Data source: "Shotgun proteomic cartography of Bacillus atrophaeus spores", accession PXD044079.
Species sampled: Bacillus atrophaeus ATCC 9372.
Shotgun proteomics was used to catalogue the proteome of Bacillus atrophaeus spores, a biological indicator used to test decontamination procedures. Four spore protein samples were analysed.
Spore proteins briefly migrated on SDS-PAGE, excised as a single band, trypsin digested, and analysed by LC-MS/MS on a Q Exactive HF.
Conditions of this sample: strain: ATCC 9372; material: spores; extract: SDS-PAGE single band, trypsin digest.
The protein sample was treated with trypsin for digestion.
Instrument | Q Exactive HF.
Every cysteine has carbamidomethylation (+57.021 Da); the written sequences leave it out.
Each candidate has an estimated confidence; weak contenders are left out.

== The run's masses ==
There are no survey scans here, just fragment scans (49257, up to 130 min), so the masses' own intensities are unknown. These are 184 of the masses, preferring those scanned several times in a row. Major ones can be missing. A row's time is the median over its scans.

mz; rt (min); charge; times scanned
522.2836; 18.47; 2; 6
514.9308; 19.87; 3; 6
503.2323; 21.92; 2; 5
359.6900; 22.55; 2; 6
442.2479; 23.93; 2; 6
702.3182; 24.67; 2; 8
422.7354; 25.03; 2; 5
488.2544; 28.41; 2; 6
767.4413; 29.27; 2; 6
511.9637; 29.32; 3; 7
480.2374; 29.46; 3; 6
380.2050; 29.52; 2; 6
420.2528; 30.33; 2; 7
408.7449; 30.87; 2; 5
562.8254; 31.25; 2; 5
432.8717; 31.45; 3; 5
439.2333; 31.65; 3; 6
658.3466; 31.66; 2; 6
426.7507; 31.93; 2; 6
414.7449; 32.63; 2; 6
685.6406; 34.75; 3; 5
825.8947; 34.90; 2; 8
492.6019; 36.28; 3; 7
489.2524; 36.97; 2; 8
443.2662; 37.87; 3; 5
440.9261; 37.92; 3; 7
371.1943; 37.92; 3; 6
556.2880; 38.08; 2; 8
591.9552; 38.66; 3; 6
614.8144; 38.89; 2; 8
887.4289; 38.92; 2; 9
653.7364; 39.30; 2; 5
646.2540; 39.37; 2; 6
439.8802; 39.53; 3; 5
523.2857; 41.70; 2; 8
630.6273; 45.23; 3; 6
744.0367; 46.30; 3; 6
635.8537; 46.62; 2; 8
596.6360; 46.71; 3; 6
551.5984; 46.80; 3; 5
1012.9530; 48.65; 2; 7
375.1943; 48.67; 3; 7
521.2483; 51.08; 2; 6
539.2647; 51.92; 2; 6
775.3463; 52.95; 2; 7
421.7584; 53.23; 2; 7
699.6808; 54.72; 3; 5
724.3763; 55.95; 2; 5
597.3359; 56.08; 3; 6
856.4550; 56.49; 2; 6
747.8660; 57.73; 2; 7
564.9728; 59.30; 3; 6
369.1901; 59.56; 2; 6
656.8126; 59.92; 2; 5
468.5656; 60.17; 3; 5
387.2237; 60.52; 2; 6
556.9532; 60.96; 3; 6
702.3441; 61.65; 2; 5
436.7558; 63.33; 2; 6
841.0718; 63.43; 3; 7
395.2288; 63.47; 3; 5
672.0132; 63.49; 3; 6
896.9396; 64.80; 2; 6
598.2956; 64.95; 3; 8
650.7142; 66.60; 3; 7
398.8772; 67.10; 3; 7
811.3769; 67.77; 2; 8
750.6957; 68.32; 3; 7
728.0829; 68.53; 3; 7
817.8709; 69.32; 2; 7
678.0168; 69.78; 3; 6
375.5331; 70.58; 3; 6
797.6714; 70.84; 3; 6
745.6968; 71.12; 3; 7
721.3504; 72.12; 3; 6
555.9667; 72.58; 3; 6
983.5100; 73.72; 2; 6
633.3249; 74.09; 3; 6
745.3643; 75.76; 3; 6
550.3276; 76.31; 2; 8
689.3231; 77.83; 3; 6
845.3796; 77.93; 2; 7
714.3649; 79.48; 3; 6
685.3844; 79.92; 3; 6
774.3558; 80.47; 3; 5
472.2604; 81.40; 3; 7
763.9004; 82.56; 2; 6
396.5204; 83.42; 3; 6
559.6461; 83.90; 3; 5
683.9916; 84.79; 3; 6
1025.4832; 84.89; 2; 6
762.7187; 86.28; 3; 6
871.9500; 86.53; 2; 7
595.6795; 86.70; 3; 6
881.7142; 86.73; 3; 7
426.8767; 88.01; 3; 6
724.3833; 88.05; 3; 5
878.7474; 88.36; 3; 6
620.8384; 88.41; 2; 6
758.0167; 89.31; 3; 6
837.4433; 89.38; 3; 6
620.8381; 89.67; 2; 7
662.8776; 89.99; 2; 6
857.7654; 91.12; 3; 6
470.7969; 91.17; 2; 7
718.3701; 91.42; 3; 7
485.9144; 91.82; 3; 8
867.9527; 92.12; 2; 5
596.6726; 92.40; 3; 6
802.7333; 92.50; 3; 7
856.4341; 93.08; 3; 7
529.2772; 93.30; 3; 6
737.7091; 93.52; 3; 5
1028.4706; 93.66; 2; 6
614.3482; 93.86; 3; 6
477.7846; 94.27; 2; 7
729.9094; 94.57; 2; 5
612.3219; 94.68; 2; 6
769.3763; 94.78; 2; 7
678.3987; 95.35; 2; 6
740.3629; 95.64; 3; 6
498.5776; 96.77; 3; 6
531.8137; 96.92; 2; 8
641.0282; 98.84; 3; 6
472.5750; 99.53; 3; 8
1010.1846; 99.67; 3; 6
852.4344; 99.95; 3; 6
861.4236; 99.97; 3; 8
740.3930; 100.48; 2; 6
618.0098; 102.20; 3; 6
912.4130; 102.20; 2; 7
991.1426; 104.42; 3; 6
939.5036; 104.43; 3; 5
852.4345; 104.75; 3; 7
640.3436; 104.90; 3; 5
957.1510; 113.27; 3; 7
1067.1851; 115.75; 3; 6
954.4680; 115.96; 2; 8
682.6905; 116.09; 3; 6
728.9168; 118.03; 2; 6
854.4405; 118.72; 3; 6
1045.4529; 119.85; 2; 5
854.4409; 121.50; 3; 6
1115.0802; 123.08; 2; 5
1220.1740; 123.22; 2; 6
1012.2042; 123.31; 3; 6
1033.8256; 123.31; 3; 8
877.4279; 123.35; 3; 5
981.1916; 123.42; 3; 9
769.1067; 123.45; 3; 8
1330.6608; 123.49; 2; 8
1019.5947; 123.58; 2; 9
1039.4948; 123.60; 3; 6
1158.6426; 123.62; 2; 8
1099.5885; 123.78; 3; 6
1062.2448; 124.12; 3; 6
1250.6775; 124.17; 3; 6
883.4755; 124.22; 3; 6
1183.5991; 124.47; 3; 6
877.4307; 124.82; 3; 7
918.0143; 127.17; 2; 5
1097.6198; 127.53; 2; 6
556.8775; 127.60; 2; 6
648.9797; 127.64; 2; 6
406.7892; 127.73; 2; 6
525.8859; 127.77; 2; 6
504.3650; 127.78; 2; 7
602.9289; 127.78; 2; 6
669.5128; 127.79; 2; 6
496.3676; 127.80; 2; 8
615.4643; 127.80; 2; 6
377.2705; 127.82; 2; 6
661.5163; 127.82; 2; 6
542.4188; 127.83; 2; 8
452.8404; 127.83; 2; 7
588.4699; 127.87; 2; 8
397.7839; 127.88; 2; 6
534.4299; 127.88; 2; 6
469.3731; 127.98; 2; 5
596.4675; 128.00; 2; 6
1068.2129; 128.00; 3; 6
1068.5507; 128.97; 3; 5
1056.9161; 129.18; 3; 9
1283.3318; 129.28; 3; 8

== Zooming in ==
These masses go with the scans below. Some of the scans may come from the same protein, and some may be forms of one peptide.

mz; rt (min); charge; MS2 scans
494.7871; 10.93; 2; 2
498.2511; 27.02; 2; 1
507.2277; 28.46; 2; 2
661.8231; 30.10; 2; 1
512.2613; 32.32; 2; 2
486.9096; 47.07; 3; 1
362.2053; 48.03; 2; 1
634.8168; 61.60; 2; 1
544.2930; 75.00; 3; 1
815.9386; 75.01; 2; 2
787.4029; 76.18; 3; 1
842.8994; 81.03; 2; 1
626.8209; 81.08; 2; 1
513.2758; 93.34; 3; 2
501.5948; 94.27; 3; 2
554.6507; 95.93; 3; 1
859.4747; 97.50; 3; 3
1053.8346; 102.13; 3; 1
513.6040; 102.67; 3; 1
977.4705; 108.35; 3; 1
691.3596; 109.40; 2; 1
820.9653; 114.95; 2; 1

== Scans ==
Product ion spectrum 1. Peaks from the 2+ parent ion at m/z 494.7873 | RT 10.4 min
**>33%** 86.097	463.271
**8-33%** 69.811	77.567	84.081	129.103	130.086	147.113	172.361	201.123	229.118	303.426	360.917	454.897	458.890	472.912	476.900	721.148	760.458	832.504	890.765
Match: LDDIKEKK
Confidence: 0.40
From: Nod factor export ATP-binding protein I (BATR1942_00940, A0ABM5LTR4), if the peptide is right
Labelled peaks: {"147.113": "y1 +K", "760.458": "y6", "229.118": "b2 +LD", "129.103": "y1-H2O", "130.086": "y1-NH3", "201.123": "a2", "84.081": "Imm-K-NH3", "86.097": "Imm-L/I"}

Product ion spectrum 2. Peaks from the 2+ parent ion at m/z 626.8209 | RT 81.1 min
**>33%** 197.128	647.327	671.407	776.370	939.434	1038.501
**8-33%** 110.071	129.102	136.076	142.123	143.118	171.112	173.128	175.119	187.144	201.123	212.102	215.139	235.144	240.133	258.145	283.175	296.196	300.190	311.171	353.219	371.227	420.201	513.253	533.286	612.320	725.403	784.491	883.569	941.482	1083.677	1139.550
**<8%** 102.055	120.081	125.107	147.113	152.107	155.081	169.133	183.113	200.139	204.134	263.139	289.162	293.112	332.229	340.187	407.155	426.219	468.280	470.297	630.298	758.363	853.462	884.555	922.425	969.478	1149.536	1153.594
Match: LTVYENIMNR
Confidence: 0.99
From: Nod factor export ATP-binding protein I (BATR1942_00940, A0ABM5LTR4)
Labelled peaks: {"175.119": "y1 +R", "289.162": "y2 +N", "420.201": "y3 +M", "533.286": "y4 +I", "647.327": "y5 +N", "776.370": "y6 +E", "939.434": "y7 +Y", "1038.501": "y8 +V", "1139.550": "y9 +T", "215.139": "b2 +LT", "630.298": "y5-NH3", "758.363": "y6-H2O", "197.128": "b2-H2O", "296.196": "b3-H2O", "187.144": "a2", "173.128": "int. TV-CO", "183.113": "int. TV-H2O", "201.123": "int. TV", "235.144": "int. VY-CO", "263.139": "int. VY", "293.112": "int. YE", "407.155": "int. YEN", "102.055": "Imm-E", "136.076": "Imm-Y"}
Another precursor seems to contribute: AVSLVLPELKGK [z=2] - y1 147.113, b2 171.112, y2 204.134, b3 258.145, y3 332.229, b4 371.227, b5 470.297, y6 671.407, y7 784.491, y10 1083.677

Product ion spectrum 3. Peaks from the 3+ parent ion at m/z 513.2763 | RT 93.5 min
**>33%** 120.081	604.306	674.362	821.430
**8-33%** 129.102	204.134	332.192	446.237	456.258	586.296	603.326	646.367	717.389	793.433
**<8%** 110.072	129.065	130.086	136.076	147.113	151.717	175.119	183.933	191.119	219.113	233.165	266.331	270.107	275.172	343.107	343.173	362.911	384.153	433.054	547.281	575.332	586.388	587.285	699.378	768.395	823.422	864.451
Match: RGELFAFLGTNGAGK
Confidence: 0.99
From: Nod factor export ATP-binding protein I (BATR1942_00940, A0ABM5LTR4)
Labelled peaks: {"147.113": "y1 +K", "204.134": "y2 +G", "275.172": "y3 +A", "332.192": "y4 +G", "446.237": "y5 +N", "547.281": "y6 +T", "604.306": "y7 +G", "717.389": "y8 +L", "864.451": "y9 +F", "343.173": "b3 +RGE", "456.258": "b4 +L", "603.326": "b5 +F", "674.362": "b6 +A", "821.430": "b7 +F", "129.102": "y1-H2O", "130.086": "y1-NH3", "699.378": "y8-H2O", "586.296": "b5-NH3", "575.332": "a5", "646.367": "a6", "793.433": "a7", "129.065": "int. GA", "191.119": "int. FA-CO", "219.113": "int. FA", "120.081": "Imm-F"}

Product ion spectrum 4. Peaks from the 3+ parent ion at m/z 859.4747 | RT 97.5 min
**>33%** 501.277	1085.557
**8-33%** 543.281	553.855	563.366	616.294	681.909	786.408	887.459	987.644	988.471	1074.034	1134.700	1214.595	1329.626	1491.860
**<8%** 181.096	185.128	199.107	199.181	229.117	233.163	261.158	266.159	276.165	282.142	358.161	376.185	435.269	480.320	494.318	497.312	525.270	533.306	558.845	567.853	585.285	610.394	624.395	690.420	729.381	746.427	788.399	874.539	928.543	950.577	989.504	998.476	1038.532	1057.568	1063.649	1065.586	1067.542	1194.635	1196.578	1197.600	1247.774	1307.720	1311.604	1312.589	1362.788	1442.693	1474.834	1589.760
Match: AIIHKPTILFLDEPTTGLDPQTR
Confidence: 0.99
From: Nod factor export ATP-binding protein I (BATR1942_00940, A0ABM5LTR4)
Labelled peaks: {"276.165": "y2 +TR", "501.277": "y4 +PQ", "616.294": "y5 +D", "729.381": "y6 +L", "786.408": "y7 +G", "887.459": "y8 +T", "1085.557": "y10 +PT", "543.281": "y10++", "1214.595": "y11 +E", "1329.626": "y12 +D", "1442.693": "y13 +L", "1589.760": "y14 +F", "185.128": "b2 +AI", "435.269": "b4 +IH", "563.366": "b5 +K", "874.539": "b8 +PTI", "987.644": "b9 +L", "494.318": "b9++", "1134.700": "b10 +F", "567.853": "b10++", "1247.774": "b11 +L", "624.395": "b11++", "1362.788": "b12 +D", "681.909": "b12++", "1491.860": "b13 +E", "746.427": "b13++", "1067.542": "y10-H2O", "1196.578": "y11-H2O", "1311.604": "y12-H2O", "1312.589": "y12-NH3", "558.845": "b10-H2O++", "1474.834": "b13-NH3", "181.096": "int. PT-H2O", "199.107": "int. PT", "229.117": "int. LD", "233.163": "int. LF-CO", "261.158": "int. LF", "266.159": "int. HK", "358.161": "int. LDE", "376.185": "int. FLD", "585.285": "int. PTTGLD"}

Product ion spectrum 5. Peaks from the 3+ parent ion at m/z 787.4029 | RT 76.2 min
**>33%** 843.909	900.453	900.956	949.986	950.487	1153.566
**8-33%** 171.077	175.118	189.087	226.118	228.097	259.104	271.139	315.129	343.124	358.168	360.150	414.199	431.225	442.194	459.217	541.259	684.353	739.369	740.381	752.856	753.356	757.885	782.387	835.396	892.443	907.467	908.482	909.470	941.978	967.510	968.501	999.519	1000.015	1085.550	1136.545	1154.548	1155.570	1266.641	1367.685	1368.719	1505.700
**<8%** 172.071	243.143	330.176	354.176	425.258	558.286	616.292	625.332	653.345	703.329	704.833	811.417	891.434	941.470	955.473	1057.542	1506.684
Match: TSGNVVIDGFTLGEGKENNHIR selected as M+3
Confidence: 0.99
From: Nod factor export ATP-binding protein I (BATR1942_00940, A0ABM5LTR4)
Labelled peaks: {"175.118": "y1 +R", "425.258": "y3 +HI", "653.345": "y5 +NN", "782.387": "y6 +E", "967.510": "y8 +GK", "1153.566": "y10 +GE", "1266.641": "y11 +L", "1367.685": "y12 +T", "684.353": "y12++", "757.885": "y13++ +F", "843.909": "y15++ +DG", "900.453": "y16++ +I", "949.986": "y17++ +V", "999.519": "y18++ +V", "189.087": "b2 +TS", "360.150": "b4 +GN", "459.217": "b5 +V", "558.286": "b6 +V", "1136.545": "y10-NH3", "835.396": "y15-NH3++", "941.470": "y17-NH3++", "171.077": "b2-H2O", "228.097": "b3-H2O", "343.124": "b4-NH3", "442.194": "b5-NH3", "541.259": "b6-NH3", "431.225": "a5", "172.071": "int. GN", "259.104": "int. SGN", "271.139": "int. GNV", "358.168": "int. SGNV", "900.956": "y16++ 13C", "941.978": "y17-NH3++ 13C", "950.487": "y17++ 13C", "1000.015": "y18++ 13C"}

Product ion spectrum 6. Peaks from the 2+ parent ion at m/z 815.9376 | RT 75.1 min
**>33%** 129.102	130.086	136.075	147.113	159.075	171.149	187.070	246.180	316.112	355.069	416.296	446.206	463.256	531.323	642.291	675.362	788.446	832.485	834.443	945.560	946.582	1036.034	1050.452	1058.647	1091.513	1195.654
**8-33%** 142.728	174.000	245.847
Match: GEEQEIITVTDLRK
Confidence: 0.99
From: Nod factor export ATP-binding protein I (BATR1942_00940, A0ABM5LTR4)
Labelled peaks: {"147.113": "y1 +K", "416.296": "y3 +LR", "531.323": "y4 +D", "832.485": "y7 +TVT", "945.560": "y8 +I", "1058.647": "y9 +I", "187.070": "b2 +GE", "316.112": "b3 +E", "129.102": "y1-H2O", "130.086": "y1-NH3", "159.075": "a2"}

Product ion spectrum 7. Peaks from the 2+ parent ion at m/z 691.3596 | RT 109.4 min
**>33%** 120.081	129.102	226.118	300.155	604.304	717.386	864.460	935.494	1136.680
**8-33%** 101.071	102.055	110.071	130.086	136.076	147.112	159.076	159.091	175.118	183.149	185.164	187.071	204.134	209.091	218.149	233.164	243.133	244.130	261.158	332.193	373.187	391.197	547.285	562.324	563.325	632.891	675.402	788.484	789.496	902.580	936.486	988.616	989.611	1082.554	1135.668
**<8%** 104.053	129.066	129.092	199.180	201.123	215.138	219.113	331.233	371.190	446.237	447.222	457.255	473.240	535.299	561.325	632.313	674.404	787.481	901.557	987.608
Relative to scan 3, the neutral mass is about 156.10 Da lighter. Recurring here: scan 3's y1, y2, y4, y5, y6, y7, y8 and y9. Moved by the same mass: that scan's b3 to 187.071 (b2 here), b4 to 300.155 (b3 here), b5 to 447.222 (b4 here).
Match: GELFAFLGTNGAGK
Confidence: 0.99
From: Nod factor export ATP-binding protein I (BATR1942_00940, A0ABM5LTR4)
Labelled peaks: {"147.112": "y1 +K", "204.134": "y2 +G", "332.193": "y4 +GA", "446.237": "y5 +N", "547.285": "y6 +T", "604.304": "y7 +G", "717.386": "y8 +L", "864.460": "y9 +F", "935.494": "y10 +A", "1082.554": "y11 +F", "187.071": "b2 +GE", "300.155": "b3 +L", "447.222": "b4 +F", "936.486": "b9", "129.102": "y1-H2O", "130.086": "y1-NH3", "159.076": "a2", "102.055": "Imm-E", "120.081": "Imm-F"}

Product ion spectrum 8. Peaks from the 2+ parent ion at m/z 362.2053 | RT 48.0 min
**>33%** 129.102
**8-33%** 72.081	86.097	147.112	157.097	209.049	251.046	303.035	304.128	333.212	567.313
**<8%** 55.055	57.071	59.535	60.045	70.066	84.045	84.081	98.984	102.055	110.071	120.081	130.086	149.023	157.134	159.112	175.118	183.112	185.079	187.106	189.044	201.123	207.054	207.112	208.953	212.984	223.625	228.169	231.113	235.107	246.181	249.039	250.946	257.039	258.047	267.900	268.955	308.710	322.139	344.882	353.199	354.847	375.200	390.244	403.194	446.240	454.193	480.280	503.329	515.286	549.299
Match: GVSFSVK
Confidence: 0.99
From: Nod factor export ATP-binding protein I (BATR1942_00940, A0ABM5LTR4)
Labelled peaks: {"147.112": "y1 +K", "246.181": "y2 +V", "333.212": "y3 +S", "480.280": "y4 +F", "567.313": "y5 +S", "157.097": "b2 +GV", "130.086": "y1-NH3", "228.169": "y2-H2O", "549.299": "y5-H2O", "129.102": "a2", "353.199": "p-H2O++", "159.112": "int. VS-CO", "187.106": "int. VS", "207.112": "int. SF-CO", "235.107": "int. SF", "304.128": "int. SFS-H2O", "322.139": "int. SFS", "60.045": "Imm-S", "72.081": "Imm-V", "84.081": "Imm-K-NH3", "120.081": "Imm-F"}

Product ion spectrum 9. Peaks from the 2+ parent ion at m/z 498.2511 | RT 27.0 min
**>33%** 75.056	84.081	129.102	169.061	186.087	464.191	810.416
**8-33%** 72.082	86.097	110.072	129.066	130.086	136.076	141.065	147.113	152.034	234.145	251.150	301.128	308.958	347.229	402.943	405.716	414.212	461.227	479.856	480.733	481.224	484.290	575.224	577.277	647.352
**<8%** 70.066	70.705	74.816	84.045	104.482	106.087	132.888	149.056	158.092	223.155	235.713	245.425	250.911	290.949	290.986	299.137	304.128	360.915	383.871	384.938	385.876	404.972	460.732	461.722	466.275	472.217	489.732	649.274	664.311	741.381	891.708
Match: GQYYHLSK
Confidence: 0.99
From: Nod factor export ATP-binding protein I (BATR1942_00940, A0ABM5LTR4)
Labelled peaks: {"147.113": "y1 +K", "234.145": "y2 +S", "347.229": "y3 +L", "484.290": "y4 +H", "647.352": "y5 +Y", "810.416": "y6 +Y", "405.716": "y6++", "186.087": "b2 +GQ", "649.274": "b5 +YYH", "129.102": "y1-H2O", "130.086": "y1-NH3", "466.275": "y4-H2O", "460.732": "y7-H2O++", "461.227": "y7-NH3++", "169.061": "b2-NH3", "158.092": "a2", "223.155": "int. HL-CO", "251.150": "int. HL", "301.128": "int. YH", "414.212": "int. YHL", "464.191": "int. YYH", "577.277": "int. YYHL", "84.045": "Imm-Q-NH3", "84.081": "Imm-K-NH3", "86.097": "Imm-L/I", "110.072": "Imm-H", "136.076": "Imm-Y"}

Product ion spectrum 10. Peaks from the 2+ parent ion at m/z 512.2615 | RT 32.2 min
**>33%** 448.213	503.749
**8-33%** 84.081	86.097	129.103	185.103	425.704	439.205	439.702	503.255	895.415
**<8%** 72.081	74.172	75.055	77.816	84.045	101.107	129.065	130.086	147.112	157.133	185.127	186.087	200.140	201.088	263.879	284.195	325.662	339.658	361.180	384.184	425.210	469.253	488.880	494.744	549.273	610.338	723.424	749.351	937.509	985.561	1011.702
Match: unassigned

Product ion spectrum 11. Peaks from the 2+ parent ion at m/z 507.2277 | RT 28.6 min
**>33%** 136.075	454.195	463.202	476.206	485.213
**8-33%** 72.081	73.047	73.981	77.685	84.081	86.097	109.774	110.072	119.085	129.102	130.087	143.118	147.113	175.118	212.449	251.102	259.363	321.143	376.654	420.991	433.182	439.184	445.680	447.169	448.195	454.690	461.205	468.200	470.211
Match: FYHDFER
Confidence: 0.65
From: Deoxyadenosine/deoxycytidine kinase (BATR1942_18680, A0ABM5M3I4), if the peptide is right
Labelled peaks: {"175.118": "y1 +R", "448.195": "b3 +FYH", "110.072": "Imm-H", "136.075": "Imm-Y"}

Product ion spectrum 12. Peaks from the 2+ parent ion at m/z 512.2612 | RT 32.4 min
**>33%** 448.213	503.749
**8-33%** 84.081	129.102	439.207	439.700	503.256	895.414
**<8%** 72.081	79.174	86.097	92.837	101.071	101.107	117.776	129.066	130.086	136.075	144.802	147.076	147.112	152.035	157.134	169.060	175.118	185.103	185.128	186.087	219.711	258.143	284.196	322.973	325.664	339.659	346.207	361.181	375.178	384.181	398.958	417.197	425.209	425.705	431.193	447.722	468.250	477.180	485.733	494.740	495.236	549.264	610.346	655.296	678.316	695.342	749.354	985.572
Match: unassigned

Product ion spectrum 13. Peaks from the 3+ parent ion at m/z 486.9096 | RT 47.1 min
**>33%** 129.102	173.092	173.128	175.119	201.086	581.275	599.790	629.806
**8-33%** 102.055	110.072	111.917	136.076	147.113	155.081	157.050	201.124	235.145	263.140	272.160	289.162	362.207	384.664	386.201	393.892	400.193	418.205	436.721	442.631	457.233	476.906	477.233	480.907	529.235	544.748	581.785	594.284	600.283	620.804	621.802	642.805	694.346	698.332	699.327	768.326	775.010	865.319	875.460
Match: no peptide assigned

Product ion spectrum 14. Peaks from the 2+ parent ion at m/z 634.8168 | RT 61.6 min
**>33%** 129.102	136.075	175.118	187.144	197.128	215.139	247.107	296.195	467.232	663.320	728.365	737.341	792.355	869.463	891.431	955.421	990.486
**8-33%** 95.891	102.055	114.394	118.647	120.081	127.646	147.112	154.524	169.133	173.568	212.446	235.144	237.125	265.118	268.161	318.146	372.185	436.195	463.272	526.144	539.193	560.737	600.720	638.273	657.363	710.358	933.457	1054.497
Compared with scan 2, this peptide measures about 15.99 Da heavier. Shared peaks include that scan's b2 and y1. Moved by the same mass: scan 2's y3 to 436.195, y5 to 663.320, y6 to 792.355, y7 to 955.421, y8 to 1054.497.
Match: LTVYENIM(ox)NR
Confidence: 0.99
From: Nod factor export ATP-binding protein I (BATR1942_00940, A0ABM5LTR4)
Labelled peaks: {"175.118": "y1 +R", "436.195": "y3 +M(ox)N", "663.320": "y5 +NI", "792.355": "y6 +E", "955.421": "y7 +Y", "1054.497": "y8 +V", "215.139": "b2 +LT", "728.365": "y6-CH4SO", "891.431": "y7-CH4SO", "197.128": "b2-H2O", "296.195": "b3-H2O", "187.144": "a2", "102.055": "Imm-E", "136.075": "Imm-Y"}

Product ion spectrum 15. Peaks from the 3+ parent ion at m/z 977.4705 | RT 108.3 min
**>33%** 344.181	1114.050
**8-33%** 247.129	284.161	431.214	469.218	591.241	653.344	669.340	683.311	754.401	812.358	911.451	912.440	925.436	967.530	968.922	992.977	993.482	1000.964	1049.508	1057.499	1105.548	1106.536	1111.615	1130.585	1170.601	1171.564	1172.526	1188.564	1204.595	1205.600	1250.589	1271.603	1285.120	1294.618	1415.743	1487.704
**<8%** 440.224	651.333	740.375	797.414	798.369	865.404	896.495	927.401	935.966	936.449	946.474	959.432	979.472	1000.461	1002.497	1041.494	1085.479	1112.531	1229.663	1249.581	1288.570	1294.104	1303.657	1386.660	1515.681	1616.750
Match: VKPWGQTVAYVADPDGHYIEICSPVE
Confidence: 0.99
From: Glyoxalase family protein (BATR1942_12110, A0ABM5LZS7)
Labelled peaks: {"247.129": "y2 +VE", "344.181": "y3 +P", "431.214": "y4 +S", "591.241": "y5 +C", "1515.681": "y13", "896.495": "b8", "967.530": "b9 +A", "1130.585": "b10 +Y", "1229.663": "b11 +V", "1415.743": "b13 +AD", "911.451": "b17++", "992.977": "b18++ +Y", "1049.508": "b19++ +I", "1114.050": "b20++ +E", "1170.601": "b21++ +I", "1250.589": "b22++ +C", "1294.104": "b23++ +S", "1105.548": "b20-NH3++", "1285.120": "b23-H2O++", "284.161": "int. SPV", "469.218": "int. PWGQ", "683.311": "int. PDGHYI", "993.482": "b18++ 13C"}

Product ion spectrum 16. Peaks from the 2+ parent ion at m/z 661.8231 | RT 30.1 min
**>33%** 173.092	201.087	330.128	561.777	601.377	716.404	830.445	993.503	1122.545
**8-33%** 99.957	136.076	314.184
Match: AEEYNDALNKR
Confidence: 0.99
From: Amidohydrolase (BATR1942_20570, A0ABM5M493)
Labelled peaks: {"601.377": "y5", "716.404": "y6 +D", "830.445": "y7 +N", "993.503": "y8 +Y", "1122.545": "y9 +E", "561.777": "y9++", "201.087": "b2 +AE", "330.128": "b3 +E", "173.092": "a2", "136.076": "Imm-Y"}

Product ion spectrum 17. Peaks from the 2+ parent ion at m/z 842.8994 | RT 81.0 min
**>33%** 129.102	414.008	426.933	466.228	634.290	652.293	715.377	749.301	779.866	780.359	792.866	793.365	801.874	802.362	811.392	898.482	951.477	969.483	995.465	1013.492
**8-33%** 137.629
Match: unassigned

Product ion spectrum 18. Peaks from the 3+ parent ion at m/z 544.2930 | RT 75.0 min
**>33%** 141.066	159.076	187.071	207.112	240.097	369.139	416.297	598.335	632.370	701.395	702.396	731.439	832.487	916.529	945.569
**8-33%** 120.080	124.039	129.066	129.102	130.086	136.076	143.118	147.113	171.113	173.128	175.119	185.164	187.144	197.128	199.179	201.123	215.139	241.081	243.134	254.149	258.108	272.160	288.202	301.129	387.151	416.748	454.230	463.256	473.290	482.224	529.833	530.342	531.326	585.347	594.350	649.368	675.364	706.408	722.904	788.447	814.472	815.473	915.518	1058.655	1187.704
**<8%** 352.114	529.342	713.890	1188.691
The same neutral mass as scan 6, at another charge and at about the same time. Recurring here: that scan's b2, y1, y3, y4, y7, y8 and y9.
Match: GEEQEIITVTDLRK
Confidence: 0.99
From: Nod factor export ATP-binding protein I (BATR1942_00940, A0ABM5LTR4)
Labelled peaks: {"147.113": "y1 +K", "416.297": "y3 +LR", "531.326": "y4 +D", "632.370": "y5 +T", "731.439": "y6 +V", "832.487": "y7 +T", "416.748": "y7++", "945.569": "y8 +I", "473.290": "y8++", "1058.655": "y9 +I", "529.833": "y9++", "1187.704": "y10 +E", "594.350": "y10++", "722.904": "y12++ +EQ", "187.071": "b2 +GE", "129.102": "y1-H2O", "130.086": "y1-NH3", "814.472": "y7-H2O", "585.347": "y10-H2O++", "159.076": "a2", "173.128": "int. TV-CO", "187.144": "int. IT-CO", "197.128": "int. IT-H2O", "201.123": "int. TV", "215.139": "int. IT", "240.097": "int. EQ-H2O", "243.134": "int. EI", "258.108": "int. EQ", "369.139": "int. EEQ-H2O", "387.151": "int. EEQ"}

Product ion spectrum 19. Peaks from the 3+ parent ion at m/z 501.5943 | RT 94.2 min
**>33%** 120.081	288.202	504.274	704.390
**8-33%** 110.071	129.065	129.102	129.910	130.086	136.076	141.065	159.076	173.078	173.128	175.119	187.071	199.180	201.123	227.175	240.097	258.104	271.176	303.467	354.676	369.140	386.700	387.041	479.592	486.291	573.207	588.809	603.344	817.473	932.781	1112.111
Relative to scan 18, this peptide measures about 128.10 Da lighter. The peaks in common include scan 18's b2. Moved by the same mass: that scan's y3 to 288.202 (y2 here), y5 to 504.274 (y4 here), y6 to 603.344 (y5 here), y7 to 704.390 (y6 here), y8 to 817.473 (y7 here).
Match: GEEQEIITVTDLR
Confidence: 0.99
From: Nod factor export ATP-binding protein I (BATR1942_00940, A0ABM5LTR4)
Labelled peaks: {"175.119": "y1 +R", "288.202": "y2 +L", "504.274": "y4 +TD", "603.344": "y5 +V", "704.390": "y6 +T", "817.473": "y7 +I", "187.071": "b2 +GE", "573.207": "b5 +EQE", "271.176": "y2-NH3", "159.076": "a2", "173.128": "int. TV-CO", "199.180": "int. II-CO", "201.123": "int. TV", "227.175": "int. II"}

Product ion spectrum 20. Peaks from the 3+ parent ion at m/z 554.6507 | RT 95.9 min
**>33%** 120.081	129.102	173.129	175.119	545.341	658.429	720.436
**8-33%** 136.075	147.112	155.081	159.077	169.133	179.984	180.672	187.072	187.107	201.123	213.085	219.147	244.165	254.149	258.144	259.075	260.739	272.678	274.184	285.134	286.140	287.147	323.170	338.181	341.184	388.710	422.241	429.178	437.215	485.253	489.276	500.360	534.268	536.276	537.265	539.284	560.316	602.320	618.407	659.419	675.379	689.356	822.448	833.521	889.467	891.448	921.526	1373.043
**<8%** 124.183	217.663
Match: SLHFYKDILGLTVR
Confidence: 0.99
From: Glyoxalase family protein (BATR1942_12110, A0ABM5LZS7)
Labelled peaks: {"175.119": "y1 +R", "274.184": "y2 +V", "545.341": "y5 +GLT", "658.429": "y6 +L", "201.123": "b2 +SL", "338.181": "b3 +H", "485.253": "b4 +F", "388.710": "b6++ +YK", "891.448": "b7 +D", "437.215": "b7-H2O++", "173.129": "a2", "120.081": "Imm-F", "136.075": "Imm-Y"}
Another precursor seems to contribute: DAVFFANVPK [z=2] - y1 147.112, b2 187.072, y2 244.165, b3 286.140, y6 675.379, y7 822.448, y8 921.526

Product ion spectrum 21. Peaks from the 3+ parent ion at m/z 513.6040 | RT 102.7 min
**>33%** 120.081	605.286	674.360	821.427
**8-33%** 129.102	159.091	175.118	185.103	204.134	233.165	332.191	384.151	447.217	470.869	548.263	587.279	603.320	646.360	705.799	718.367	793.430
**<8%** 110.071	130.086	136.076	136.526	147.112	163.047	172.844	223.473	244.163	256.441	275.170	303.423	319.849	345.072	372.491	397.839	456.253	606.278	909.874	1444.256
Against scan 3, the neutral mass is about 0.98 Da heavier. Shared peaks include scan 3's b4, b5, b6, b7, y1, y2, y3 and y4. Moved by the same mass: that scan's y5 to 447.217, y6 to 548.263, y7 to 605.286, y8 to 718.367.
Match: RGELFAFLGTN(deam)GAGK
Confidence: 0.99
From: Nod factor export ATP-binding protein I (BATR1942_00940, A0ABM5LTR4)
Labelled peaks: {"147.112": "y1 +K", "204.134": "y2 +G", "275.170": "y3 +A", "332.191": "y4 +G", "447.217": "y5 +N(deam)", "548.263": "y6 +T", "605.286": "y7 +G", "718.367": "y8 +L", "456.253": "b4", "603.320": "b5 +F", "674.360": "b6 +A", "821.427": "b7 +F", "129.102": "y1-H2O", "130.086": "y1-NH3", "587.279": "y7-H2O", "646.360": "a6", "793.430": "a7", "120.081": "Imm-F"}

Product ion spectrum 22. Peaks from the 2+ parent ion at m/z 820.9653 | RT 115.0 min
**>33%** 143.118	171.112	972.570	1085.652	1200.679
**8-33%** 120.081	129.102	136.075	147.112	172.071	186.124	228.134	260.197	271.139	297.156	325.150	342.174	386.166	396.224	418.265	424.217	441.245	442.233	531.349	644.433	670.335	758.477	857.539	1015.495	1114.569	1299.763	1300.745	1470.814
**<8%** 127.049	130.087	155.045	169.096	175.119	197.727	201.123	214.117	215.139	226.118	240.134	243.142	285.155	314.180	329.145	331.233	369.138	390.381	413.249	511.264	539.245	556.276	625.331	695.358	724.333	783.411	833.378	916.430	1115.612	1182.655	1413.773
Match: no peptide assigned

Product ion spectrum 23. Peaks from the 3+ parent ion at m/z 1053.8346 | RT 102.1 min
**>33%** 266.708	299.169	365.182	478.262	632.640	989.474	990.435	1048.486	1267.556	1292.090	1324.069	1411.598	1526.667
Match: unknown

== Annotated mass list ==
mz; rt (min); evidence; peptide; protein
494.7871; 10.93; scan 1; LDDIKEKK (only a guess); Nod factor export ATP-binding protein I (A0ABM5LTR4), if the peptide is right
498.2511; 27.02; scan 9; GQYYHLSK; Nod factor export ATP-binding protein I (A0ABM5LTR4)
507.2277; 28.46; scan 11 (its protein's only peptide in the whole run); FYHDFER (uncertain); Deoxyadenosine/deoxycytidine kinase (A0ABM5M3I4), if the peptide is right (rests on one peptide)
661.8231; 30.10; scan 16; AEEYNDALNKR; Amidohydrolase (A0ABM5M493)
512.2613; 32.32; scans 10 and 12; no label; -
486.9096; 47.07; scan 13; no label; -
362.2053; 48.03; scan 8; GVSFSVK; Nod factor export ATP-binding protein I (A0ABM5LTR4)
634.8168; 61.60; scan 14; LTVYENIM(ox)NR; Nod factor export ATP-binding protein I (A0ABM5LTR4)
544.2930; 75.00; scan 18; GEEQEIITVTDLRK; Nod factor export ATP-binding protein I (A0ABM5LTR4)
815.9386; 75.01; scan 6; GEEQEIITVTDLRK; Nod factor export ATP-binding protein I (A0ABM5LTR4)
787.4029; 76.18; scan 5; TSGNVVIDGFTLGEGKENNHIR selected as M+3; Nod factor export ATP-binding protein I (A0ABM5LTR4)
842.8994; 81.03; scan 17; no label; -
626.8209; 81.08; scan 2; LTVYENIMNR; Nod factor export ATP-binding protein I (A0ABM5LTR4)
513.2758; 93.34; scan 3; RGELFAFLGTNGAGK; Nod factor export ATP-binding protein I (A0ABM5LTR4)
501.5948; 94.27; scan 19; GEEQEIITVTDLR; Nod factor export ATP-binding protein I (A0ABM5LTR4)
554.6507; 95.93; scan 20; SLHFYKDILGLTVR; Glyoxalase family protein (A0ABM5LZS7)
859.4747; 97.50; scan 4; AIIHKPTILFLDEPTTGLDPQTR; Nod factor export ATP-binding protein I (A0ABM5LTR4)
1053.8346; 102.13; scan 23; no label; -
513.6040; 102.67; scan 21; RGELFAFLGTN(deam)GAGK; Nod factor export ATP-binding protein I (A0ABM5LTR4)
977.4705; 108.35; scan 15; VKPWGQTVAYVADPDGHYIEICSPVE; Glyoxalase family protein (A0ABM5LZS7)
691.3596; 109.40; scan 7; GELFAFLGTNGAGK; Nod factor export ATP-binding protein I (A0ABM5LTR4)
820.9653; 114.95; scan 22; no label; -

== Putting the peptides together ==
- Scans 2, 3, 4, 5, 6, 7, 8, 9, 14, 18, 19 and 21: 9 peptides of Nod factor export ATP-binding protein I (BATR1942_00940, A0ABM5LTR4). These scans cover residues 2-15, 25-46, 60-81, 97-114 and 154-176 of its 318 residues. Scan 1 may belong here too.
- Scans 15 and 20: 2 peptides of Glyoxalase family protein (BATR1942_12110, A0ABM5LZS7). These scans cover residues 18-31 and 102-127 of its 127 residues.